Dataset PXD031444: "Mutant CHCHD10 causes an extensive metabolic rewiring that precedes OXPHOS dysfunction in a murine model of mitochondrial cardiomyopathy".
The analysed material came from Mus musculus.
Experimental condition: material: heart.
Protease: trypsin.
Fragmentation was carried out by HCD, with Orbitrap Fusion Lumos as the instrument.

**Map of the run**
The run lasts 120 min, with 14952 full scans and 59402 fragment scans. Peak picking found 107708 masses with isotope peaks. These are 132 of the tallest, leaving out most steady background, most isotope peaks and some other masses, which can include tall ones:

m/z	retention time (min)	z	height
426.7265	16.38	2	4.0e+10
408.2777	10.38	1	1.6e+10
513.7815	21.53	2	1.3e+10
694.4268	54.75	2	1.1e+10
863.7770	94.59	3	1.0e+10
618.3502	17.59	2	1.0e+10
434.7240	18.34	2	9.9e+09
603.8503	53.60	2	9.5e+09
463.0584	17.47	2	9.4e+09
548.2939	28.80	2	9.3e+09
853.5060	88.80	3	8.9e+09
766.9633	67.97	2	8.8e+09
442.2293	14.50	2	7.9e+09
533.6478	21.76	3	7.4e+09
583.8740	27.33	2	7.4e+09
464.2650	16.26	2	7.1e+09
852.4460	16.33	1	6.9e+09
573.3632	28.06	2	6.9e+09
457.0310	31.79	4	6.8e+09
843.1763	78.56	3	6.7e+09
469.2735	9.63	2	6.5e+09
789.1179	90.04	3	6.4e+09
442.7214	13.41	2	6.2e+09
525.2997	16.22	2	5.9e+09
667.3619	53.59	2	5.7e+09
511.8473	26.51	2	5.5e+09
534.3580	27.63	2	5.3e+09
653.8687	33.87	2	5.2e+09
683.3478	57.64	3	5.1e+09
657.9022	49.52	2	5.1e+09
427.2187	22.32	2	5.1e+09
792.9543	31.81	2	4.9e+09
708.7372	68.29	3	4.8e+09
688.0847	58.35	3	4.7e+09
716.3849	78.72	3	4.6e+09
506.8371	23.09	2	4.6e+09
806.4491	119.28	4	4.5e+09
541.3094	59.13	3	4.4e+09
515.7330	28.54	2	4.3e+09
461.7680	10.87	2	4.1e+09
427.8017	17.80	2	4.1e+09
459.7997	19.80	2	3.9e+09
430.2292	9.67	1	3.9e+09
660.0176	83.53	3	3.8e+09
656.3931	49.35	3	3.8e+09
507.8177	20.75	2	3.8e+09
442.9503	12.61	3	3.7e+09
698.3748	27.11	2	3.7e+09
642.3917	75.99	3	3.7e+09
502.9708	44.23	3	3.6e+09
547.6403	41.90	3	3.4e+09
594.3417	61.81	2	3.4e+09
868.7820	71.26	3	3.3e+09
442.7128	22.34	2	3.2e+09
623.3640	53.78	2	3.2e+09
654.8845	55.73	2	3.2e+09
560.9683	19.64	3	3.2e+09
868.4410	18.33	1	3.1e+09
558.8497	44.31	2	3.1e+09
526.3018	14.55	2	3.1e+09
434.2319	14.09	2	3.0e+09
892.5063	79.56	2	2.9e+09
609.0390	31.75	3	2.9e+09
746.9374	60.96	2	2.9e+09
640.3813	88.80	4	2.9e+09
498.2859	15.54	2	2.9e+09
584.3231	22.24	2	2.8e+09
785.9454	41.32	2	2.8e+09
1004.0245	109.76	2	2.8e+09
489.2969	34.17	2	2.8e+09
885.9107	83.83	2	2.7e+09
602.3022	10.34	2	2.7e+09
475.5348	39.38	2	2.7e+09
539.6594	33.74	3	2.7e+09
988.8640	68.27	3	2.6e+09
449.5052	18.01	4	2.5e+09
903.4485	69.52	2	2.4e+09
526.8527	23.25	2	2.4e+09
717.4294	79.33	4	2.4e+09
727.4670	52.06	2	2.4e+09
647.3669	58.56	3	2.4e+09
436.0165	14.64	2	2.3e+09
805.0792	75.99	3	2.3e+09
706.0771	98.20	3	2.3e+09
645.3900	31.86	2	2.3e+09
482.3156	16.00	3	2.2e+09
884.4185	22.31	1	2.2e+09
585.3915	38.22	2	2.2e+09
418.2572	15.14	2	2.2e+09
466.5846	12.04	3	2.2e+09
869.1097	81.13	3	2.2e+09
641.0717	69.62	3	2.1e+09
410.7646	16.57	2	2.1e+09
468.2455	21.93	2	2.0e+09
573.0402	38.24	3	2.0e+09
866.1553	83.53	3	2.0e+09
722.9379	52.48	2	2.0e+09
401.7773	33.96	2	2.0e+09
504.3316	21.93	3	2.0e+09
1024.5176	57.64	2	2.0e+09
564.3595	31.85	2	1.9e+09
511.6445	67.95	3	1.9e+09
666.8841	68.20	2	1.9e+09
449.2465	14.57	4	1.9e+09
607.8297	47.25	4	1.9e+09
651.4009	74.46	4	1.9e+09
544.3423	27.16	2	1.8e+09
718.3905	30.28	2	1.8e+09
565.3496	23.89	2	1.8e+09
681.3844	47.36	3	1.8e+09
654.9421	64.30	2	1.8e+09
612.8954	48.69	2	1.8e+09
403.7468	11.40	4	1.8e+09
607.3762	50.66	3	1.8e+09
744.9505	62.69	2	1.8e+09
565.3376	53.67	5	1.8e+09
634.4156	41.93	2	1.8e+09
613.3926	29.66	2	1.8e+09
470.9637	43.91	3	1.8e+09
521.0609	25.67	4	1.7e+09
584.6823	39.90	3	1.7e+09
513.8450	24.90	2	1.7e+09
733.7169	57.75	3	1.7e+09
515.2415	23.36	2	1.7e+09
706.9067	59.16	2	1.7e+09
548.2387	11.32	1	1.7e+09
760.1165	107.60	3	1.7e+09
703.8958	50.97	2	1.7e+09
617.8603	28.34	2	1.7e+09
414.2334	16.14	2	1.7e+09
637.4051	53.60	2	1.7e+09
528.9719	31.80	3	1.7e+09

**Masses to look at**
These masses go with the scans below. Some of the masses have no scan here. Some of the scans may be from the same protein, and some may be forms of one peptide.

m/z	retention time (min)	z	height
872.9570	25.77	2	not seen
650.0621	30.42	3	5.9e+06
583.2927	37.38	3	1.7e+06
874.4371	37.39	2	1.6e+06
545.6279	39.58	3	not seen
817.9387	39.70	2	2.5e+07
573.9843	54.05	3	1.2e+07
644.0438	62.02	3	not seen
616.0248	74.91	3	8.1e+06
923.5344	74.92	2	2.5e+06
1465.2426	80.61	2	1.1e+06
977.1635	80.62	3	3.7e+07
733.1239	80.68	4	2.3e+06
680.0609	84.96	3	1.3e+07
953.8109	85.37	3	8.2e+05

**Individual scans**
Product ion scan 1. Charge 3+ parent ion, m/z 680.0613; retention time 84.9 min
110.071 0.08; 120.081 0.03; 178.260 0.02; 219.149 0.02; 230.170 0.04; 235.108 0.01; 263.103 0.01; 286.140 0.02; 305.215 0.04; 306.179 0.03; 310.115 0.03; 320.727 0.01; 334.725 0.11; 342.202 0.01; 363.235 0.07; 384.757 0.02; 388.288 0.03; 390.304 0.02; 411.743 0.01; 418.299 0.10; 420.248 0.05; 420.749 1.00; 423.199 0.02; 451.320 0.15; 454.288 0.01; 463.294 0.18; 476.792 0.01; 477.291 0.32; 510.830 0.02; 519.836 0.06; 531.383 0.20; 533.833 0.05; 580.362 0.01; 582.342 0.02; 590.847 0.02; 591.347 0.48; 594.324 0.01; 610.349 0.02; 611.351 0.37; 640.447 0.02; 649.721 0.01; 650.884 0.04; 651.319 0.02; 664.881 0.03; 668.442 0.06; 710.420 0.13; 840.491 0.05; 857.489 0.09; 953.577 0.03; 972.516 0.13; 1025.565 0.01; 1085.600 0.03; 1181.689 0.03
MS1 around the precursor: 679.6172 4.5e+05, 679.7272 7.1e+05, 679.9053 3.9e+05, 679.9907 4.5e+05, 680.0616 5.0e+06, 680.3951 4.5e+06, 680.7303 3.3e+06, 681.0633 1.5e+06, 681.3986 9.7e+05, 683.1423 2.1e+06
Fragment ions:
- 110.071: immonium H
- 120.081: immonium F
- 235.108: int. DF-CO
- 263.103: int. DF
- 286.140: int. GDL
- 305.215: intact tag
- 306.179: y2²⁺
- 310.115: int. HGD
- 334.725: b3²⁺
- 342.202: int. DLI
- 363.235: b4²⁺
- 390.304: a1
- 411.743: b5-H2O²⁺
- 418.299: b1
- 420.749: b5²⁺
- 423.199: int. LHGD
- 451.320: y1
- 477.291: b6²⁺
- 531.383: b2
- 533.833: b7²⁺
- 582.342: b8-H2O²⁺
- 591.347: b8²⁺
- 594.324: y2-NH3
- 611.351: y2
- 640.447: a3
- 664.881: b9²⁺
- 668.442: b3
- 710.420: y3
- 840.491: b5
- 857.489: y4
- 953.577: b6
- 972.516: y5
- 1085.600: y6
- 1181.689: b8
Possible peptides:
1. [TMTpro]-ILHGDLIDFVC[Carbamidomethyl]K[TMTpro] (99%)
From: Coagulation factor XIII B chain (F13b, Q07968)

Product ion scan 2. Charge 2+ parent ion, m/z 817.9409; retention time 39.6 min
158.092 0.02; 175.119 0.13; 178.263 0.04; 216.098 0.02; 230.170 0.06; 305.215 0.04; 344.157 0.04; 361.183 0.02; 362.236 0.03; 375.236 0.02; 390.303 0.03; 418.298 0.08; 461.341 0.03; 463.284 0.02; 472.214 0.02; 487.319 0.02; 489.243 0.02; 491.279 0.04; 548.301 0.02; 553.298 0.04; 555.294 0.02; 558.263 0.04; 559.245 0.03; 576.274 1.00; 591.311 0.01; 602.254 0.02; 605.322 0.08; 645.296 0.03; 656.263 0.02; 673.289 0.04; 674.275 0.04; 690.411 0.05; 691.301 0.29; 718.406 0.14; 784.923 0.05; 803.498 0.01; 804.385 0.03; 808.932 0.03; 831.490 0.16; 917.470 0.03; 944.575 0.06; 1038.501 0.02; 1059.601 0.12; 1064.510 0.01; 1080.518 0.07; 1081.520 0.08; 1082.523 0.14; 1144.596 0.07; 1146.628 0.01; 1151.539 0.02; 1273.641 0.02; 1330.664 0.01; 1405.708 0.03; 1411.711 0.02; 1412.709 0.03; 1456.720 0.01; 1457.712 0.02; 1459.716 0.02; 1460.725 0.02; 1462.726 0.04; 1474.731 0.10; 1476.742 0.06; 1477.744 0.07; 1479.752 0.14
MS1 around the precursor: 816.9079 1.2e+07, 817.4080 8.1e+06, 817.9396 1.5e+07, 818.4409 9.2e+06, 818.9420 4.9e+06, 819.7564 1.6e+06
Fragment ions:
- 158.092: y1-NH3
- 175.119: y1
- 216.098: int. SQ
- 305.215: intact tag
- 344.157: y3-NH3
- 361.183: y3
- 362.236: b1
- 463.284: a2
- 472.214: y4-NH3
- 489.243: y4
- 491.279: b2
- 548.301: b3
- 558.263: y5-H2O
- 559.245: y5-NH3
- 576.274: y5
- 605.322: b4
- 673.289: y6-H2O
- 674.275: y6-NH3
- 690.411: a5
- 691.301: y6
- 718.406: b5
- 803.498: a6
- 804.385: y7
- 808.932: p-H2O²⁺
- 831.490: b6
- 917.470: y8
- 944.575: b7
- 1059.601: b8
- 1144.596: y11
- 1146.628: b9
- 1273.641: y12
Possible peptides:
1. [TMTpro]-GEGGILIN[Deamidated]SQGER (99%)
From: Succinate dehydrogenase [ubiquinone] flavoprotein subunit, mitochondrial (Sdha, Q8K2B3)

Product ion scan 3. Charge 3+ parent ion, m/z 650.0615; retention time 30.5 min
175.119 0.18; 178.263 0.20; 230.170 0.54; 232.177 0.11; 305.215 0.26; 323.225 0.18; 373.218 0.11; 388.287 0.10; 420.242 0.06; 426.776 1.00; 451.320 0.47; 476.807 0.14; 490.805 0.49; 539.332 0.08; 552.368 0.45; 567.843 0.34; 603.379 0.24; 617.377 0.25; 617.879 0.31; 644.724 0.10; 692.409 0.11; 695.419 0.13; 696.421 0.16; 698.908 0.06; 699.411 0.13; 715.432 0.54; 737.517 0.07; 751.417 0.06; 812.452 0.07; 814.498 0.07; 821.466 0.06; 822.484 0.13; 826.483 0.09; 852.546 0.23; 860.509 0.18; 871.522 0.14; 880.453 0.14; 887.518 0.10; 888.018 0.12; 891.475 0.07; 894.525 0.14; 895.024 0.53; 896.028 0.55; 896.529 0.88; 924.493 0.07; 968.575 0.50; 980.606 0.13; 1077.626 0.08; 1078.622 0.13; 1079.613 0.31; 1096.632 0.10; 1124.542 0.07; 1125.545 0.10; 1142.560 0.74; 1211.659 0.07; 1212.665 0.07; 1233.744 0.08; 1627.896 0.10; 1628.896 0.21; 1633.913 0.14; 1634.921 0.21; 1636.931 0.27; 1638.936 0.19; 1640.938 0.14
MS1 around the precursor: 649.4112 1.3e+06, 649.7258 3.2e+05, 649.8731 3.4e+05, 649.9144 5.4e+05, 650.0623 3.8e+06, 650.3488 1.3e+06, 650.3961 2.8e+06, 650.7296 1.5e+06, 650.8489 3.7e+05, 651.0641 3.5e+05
Fragment ions:
- 305.215: intact tag
- 426.776: b2²⁺
- 451.320: y1
- 490.805: b3²⁺
- 539.332: b4²⁺
- 552.368: y2
- 567.843: b5²⁺
- 617.377: b6²⁺
- 617.879: b6²⁺ M+1
- 698.908: b7²⁺
- 715.432: y3
- 737.517: b1
- 814.498: y4
- 852.546: b2
- 871.522: y5
- 968.575: y6
- 980.606: b3
- 1078.622: y7-H2O
- 1079.613: y7-NH3
- 1096.632: y7
- 1211.659: y8
- 1212.665: y8 M+1
- 1233.744: b6
Possible peptides:
1. [TMTpro]-K[TMTpro]DQPGVYTK[TMTpro] (99%)
From: Plasma kallikrein (Klkb1, P26262)

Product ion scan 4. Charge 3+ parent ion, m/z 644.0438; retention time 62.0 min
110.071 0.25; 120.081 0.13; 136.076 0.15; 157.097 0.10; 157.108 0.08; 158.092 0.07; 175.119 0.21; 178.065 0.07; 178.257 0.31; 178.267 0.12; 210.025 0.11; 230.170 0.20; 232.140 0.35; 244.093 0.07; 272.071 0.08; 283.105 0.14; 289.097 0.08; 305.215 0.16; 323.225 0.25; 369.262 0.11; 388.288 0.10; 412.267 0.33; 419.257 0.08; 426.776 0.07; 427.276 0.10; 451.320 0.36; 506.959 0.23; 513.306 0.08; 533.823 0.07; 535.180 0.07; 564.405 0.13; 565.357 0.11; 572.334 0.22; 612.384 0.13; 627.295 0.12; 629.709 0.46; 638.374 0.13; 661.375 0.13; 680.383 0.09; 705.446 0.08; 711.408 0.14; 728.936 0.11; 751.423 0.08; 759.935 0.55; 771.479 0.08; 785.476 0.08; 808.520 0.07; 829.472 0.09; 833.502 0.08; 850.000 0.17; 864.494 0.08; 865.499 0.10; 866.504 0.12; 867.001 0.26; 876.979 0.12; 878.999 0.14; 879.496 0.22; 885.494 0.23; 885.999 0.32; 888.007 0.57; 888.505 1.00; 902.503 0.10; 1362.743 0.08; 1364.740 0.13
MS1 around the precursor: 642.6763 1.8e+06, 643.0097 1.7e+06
Fragment ions: no assignments
Possible peptides: unassigned

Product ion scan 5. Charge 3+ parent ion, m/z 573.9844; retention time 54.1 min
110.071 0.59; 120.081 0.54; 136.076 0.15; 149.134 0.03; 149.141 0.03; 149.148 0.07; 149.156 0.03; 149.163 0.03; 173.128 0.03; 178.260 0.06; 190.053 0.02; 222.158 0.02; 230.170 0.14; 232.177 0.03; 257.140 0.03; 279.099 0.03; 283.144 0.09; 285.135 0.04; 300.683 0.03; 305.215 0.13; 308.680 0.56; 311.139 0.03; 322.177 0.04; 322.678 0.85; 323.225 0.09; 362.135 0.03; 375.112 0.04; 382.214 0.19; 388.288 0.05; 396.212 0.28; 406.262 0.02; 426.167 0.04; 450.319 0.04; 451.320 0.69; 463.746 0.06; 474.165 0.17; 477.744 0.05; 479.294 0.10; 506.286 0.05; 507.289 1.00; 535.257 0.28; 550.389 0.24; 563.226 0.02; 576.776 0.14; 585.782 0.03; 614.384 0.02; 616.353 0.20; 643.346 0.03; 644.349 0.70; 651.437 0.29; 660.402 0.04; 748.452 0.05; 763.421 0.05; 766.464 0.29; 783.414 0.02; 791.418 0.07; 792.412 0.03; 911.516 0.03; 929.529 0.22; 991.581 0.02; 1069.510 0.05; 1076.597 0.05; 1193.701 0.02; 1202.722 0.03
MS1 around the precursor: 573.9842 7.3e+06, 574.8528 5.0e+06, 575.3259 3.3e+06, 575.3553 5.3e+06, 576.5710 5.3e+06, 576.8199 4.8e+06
Fragment ions:
- 110.071: immonium H
- 120.081: immonium F
- 136.076: immonium Y
- 257.140: int. HF-CO
- 279.099: int. YD
- 283.144: int. FY-CO
- 285.135: int. HF
- 305.215: intact tag
- 311.139: int. FY
- 322.678: b2²⁺
- 396.212: b3²⁺
- 426.167: int. FYD
- 451.320: y1
- 477.744: b4²⁺
- 479.294: a1
- 507.289: b1
- 535.257: b5²⁺
- 550.389: y2
- 563.226: int. HFYD
- 576.776: b6-H2O²⁺
- 585.782: b6²⁺
- 616.353: a2
- 644.349: b2
- 651.437: y3
- 748.452: y4-H2O
- 763.421: a3
- 766.464: y4
- 791.418: b3
- 911.516: y5-H2O
- 929.529: y5
- 1069.510: b5
- 1076.597: y6
Possible peptides:
1. [TMTpro]-W[Oxidation]HFYDTVK[TMTpro] (90%)
From: Succinate dehydrogenase [ubiquinone] flavoprotein subunit, mitochondrial (Sdha, Q8K2B3)

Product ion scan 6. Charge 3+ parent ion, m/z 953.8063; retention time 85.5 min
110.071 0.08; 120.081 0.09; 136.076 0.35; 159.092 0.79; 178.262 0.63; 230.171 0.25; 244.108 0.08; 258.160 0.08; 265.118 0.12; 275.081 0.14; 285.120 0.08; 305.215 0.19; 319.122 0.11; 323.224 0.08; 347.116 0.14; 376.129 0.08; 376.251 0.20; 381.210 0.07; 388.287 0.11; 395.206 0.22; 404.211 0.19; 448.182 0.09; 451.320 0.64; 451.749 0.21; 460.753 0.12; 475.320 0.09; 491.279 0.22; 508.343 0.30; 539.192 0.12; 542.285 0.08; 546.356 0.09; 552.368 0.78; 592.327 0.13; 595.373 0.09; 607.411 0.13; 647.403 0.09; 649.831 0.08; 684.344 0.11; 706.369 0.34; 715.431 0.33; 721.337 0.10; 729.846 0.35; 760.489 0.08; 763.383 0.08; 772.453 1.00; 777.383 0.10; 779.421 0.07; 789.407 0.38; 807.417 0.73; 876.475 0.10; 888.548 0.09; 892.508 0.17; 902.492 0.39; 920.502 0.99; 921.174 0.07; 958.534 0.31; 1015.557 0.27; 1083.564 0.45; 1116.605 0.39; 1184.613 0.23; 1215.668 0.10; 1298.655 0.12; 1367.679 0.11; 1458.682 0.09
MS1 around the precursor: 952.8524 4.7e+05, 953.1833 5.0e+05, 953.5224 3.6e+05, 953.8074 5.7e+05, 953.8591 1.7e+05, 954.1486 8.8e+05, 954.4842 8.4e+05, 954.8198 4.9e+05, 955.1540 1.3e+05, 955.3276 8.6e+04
Fragment ions:
- 136.076: immonium Y
- 159.092: immonium W
- 244.108: int. GW
- 265.118: int. YT
- 275.081: int. NC[Carbamidomethyl]
- 305.215: intact tag
- 319.122: int. C[Carbamidomethyl]W-CO
- 347.116: int. C[Carbamidomethyl]W
- 376.129: int. TNC[Carbamidomethyl]
- 376.251: b1
- 451.320: y1
- 491.279: b2
- 539.192: int. YTNC[Carbamidomethyl]
- 552.368: y2
- 592.327: b3
- 706.369: b4
- 715.431: y3
- 772.453: y4
- 779.421: a5
- 789.407: b5-H2O
- 807.417: b5
- 892.508: a6
- 902.492: b6-H2O
- 920.502: b6
- 958.534: y5
- 1015.557: y6
- 1083.564: b7
- 1116.605: y7
- 1184.613: b8
- 1215.668: y8
- 1298.655: b9
- 1458.682: b10
Possible peptides:
1. [TMTpro]-ADTNTIYTNC[Carbamidomethyl]WVTGWGYTK[TMTpro] (90%)
From: Plasma kallikrein (Klkb1, P26262)

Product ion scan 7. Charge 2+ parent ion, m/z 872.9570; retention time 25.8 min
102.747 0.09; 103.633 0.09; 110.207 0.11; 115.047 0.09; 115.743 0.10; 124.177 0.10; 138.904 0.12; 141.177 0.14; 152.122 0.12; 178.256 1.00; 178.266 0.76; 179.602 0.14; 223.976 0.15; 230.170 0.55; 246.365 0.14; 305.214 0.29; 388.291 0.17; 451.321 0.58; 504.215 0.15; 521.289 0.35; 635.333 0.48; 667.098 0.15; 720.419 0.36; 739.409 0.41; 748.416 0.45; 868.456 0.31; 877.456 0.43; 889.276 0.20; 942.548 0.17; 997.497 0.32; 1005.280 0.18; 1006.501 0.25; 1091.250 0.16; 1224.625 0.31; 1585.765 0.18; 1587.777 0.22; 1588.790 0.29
Fragment ions:
- 305.214: intact tag
- 451.321: y1
- 521.289: b2
- 635.333: b3
- 720.419: a4
- 739.409: y3
- 748.416: b4
- 868.456: y4
- 877.456: b5
- 997.497: y5
- 1006.501: b6
- 1224.625: y7
Possible peptides:
1. [TMTpro]-TDNIEEC[Carbamidomethyl]QK[TMTpro] (99%)
From: Plasma kallikrein (Klkb1, P26262)

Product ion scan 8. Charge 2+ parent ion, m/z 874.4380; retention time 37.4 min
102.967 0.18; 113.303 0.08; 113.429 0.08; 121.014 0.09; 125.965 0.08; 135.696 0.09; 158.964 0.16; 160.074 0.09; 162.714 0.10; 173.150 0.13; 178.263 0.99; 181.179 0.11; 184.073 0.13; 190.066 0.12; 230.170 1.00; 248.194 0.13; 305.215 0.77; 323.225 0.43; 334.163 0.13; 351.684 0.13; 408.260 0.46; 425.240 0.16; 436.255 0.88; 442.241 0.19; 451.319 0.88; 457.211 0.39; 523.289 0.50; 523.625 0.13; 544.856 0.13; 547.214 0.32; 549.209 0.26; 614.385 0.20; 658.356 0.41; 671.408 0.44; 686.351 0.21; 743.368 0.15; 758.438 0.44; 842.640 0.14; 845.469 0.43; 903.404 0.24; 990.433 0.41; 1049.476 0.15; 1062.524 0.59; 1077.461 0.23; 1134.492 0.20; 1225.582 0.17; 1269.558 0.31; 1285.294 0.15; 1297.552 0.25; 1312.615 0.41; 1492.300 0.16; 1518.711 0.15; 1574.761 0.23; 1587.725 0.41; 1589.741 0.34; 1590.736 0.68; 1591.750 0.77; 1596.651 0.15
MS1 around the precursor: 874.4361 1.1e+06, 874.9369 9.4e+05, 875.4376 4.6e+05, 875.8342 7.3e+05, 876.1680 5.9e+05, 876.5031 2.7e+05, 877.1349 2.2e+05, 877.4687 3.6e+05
Fragment ions:
- 305.215: intact tag
- 408.260: a1
- 436.255: b1
- 451.319: y1
- 523.289: b2
- 614.385: y2
- 658.356: a3
- 671.408: y3
- 686.351: b3
- 743.368: b4
- 758.438: y4
- 845.469: y5
- 903.404: b5
- 990.433: b6
- 1049.476: a7
- 1062.524: y7
- 1077.461: b7
- 1134.492: b8
- 1225.582: y8
- 1269.558: a9
- 1297.552: b9
- 1312.615: y9
Possible peptides:
1. [TMTpro]-MSYGC[Carbamidomethyl]SSGYK[TMTpro] (99%)
From: Coagulation factor XIII B chain (F13b, Q07968)

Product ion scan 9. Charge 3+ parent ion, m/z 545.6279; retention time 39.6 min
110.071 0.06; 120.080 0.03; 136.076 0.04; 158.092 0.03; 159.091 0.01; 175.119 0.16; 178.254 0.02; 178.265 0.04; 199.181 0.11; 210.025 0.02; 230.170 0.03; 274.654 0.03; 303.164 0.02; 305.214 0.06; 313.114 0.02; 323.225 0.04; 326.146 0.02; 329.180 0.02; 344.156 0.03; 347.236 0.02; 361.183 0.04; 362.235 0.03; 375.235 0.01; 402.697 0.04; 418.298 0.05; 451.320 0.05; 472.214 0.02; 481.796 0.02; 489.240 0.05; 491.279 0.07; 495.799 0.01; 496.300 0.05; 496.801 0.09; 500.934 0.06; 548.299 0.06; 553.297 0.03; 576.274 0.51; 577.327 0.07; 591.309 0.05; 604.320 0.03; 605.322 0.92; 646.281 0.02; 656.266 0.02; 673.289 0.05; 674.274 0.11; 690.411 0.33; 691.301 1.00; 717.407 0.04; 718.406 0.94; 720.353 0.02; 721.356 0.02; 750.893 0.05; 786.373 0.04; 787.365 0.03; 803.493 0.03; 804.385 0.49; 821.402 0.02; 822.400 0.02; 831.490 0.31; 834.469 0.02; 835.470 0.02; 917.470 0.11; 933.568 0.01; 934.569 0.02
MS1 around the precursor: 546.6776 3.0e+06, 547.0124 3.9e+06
Same neutral mass as scan 2, at another charge and at about the same time. The peaks in common include that scan's b6, y1, y3, y4, y5, y6, y7 and y8.
Fragment ions:
- 158.092: y1-NH3
- 175.119: y1
- 305.214: intact tag
- 344.156: y3-NH3
- 361.183: y3
- 362.235: b1
- 402.697: y7²⁺
- 472.214: y4-NH3
- 489.240: y4
- 491.279: b2
- 548.299: b3
- 576.274: y5
- 577.327: a4
- 605.322: b4
- 673.289: y6-H2O
- 674.274: y6-NH3
- 690.411: a5
- 691.301: y6
- 718.406: b5
- 786.373: y7-H2O
- 787.365: y7-NH3
- 803.493: a6
- 804.385: y7
- 831.490: b6
- 917.470: y8
Possible peptides:
1. [TMTpro]-GEGGILIN[Deamidated]SQGER (99%)
From: Succinate dehydrogenase [ubiquinone] flavoprotein subunit, mitochondrial (Sdha, Q8K2B3)

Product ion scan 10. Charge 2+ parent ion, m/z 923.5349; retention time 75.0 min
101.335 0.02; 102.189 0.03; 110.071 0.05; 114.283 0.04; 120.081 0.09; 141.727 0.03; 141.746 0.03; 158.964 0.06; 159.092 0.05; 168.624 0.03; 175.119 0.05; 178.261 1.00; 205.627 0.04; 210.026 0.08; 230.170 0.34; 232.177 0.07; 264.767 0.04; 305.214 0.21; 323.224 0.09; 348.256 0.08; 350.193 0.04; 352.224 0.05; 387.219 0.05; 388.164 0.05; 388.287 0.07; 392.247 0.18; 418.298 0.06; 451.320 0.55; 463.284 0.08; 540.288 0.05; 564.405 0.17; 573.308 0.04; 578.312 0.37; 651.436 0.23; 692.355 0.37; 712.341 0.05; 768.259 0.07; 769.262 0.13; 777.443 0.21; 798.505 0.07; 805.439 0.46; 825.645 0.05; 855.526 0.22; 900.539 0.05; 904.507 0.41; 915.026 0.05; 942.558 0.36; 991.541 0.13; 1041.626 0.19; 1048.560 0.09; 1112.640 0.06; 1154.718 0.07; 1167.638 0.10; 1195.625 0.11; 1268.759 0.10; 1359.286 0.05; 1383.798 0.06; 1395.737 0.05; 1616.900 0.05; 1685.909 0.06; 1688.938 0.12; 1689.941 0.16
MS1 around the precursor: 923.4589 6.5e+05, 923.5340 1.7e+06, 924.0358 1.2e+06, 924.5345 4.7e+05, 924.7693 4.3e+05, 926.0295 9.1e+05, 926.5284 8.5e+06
Fragment ions:
- 120.081: immonium F
- 305.214: intact tag
- 392.247: b1
- 451.320: y1
- 463.284: b2
- 564.405: y2
- 578.312: b3
- 651.436: y3
- 692.355: b4
- 777.443: a5
- 798.505: y4
- 805.439: b5
- 855.526: y5
- 904.507: b6
- 915.026: p-NH3²⁺
- 942.558: y6
- 991.541: b7
- 1041.626: y7
- 1048.560: b8
- 1154.718: y8
- 1167.638: a9
- 1195.625: b9
- 1268.759: y9
- 1395.737: b11
Possible peptides:
1. [TMTpro]-SADNLVSGFSLK[TMTpro] (99%)
From: Plasma kallikrein (Klkb1, P26262)

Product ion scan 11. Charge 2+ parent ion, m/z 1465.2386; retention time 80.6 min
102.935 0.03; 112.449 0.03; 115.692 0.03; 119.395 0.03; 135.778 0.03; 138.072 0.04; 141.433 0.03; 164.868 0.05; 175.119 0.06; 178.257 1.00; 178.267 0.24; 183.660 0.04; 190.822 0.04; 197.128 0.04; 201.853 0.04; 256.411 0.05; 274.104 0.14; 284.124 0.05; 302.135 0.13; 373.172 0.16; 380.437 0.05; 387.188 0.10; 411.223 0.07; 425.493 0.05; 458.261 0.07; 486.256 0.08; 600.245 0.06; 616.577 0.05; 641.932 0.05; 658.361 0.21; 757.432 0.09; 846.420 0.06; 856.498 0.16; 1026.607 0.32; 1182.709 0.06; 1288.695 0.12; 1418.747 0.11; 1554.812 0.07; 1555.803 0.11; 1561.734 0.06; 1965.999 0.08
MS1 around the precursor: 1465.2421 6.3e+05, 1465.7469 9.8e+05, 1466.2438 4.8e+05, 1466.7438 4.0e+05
Fragment ions:
- 175.119: y1
- 274.104: int. SDA
- 284.124: b3-H2O
- 302.135: b3
- 373.172: b4
- 387.188: int. SDAI
- 411.223: int. PVVD
- 458.261: a5
- 486.256: b5
- 658.361: y8
- 757.432: y9
- 856.498: y10
- 1026.607: y12
- 1288.695: y14
- 1554.812: y16
- 1555.803: y16 M+1
Possible peptides:
1. VSDAISTQYPVVDHEFDAVVVGAGGAGLR (90%)
From: Succinate dehydrogenase [ubiquinone] flavoprotein subunit, mitochondrial (Sdha, Q8K2B3)

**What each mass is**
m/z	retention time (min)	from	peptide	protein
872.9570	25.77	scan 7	[TMTpro]-TDNIEEC[Carbamidomethyl]QK[TMTpro]	Klkb1
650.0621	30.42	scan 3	[TMTpro]-K[TMTpro]DQPGVYTK[TMTpro]	Klkb1
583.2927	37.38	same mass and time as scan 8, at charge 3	[TMTpro]-MSYGC[Carbamidomethyl]SSGYK[TMTpro]	F13b
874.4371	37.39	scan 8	[TMTpro]-MSYGC[Carbamidomethyl]SSGYK[TMTpro]	F13b
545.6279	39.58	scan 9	[TMTpro]-GEGGILIN[Deamidated]SQGER	Sdha
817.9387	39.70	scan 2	[TMTpro]-GEGGILIN[Deamidated]SQGER	Sdha
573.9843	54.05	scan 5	[TMTpro]-W[Oxidation]HFYDTVK[TMTpro]	Sdha
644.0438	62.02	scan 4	unlabelled	-
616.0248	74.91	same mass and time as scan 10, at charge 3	[TMTpro]-SADNLVSGFSLK[TMTpro]	Klkb1
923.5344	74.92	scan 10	[TMTpro]-SADNLVSGFSLK[TMTpro]	Klkb1
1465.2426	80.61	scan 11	VSDAISTQYPVVDHEFDAVVVGAGGAGLR	Sdha
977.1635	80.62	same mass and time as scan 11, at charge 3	VSDAISTQYPVVDHEFDAVVVGAGGAGLR	Sdha
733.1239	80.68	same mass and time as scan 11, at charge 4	VSDAISTQYPVVDHEFDAVVVGAGGAGLR	Sdha
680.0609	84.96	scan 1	[TMTpro]-ILHGDLIDFVC[Carbamidomethyl]K[TMTpro]	F13b
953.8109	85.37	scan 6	[TMTpro]-ADTNTIYTNC[Carbamidomethyl]WVTGWGYTK[TMTpro]	Klkb1

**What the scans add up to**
- Scans 1 and 8: 2 peptides of Coagulation factor XIII B chain (F13b, Q07968). These scans cover residues 115-124 and 477-488 of its 669 residues.
- Scans 2, 5, 9 and 11: 3 peptides of Succinate dehydrogenase [ubiquinone] flavoprotein subunit, mitochondrial (Sdha, Q8K2B3). These scans cover residues 47-75, 121-128 and 313-325 of its 664 residues.
- Scans 3, 6, 7 and 10: 4 peptides of Plasma kallikrein (Klkb1, P26262). These scans cover residues 131-139, 181-192, 508-526 and 605-613 of its 638 residues.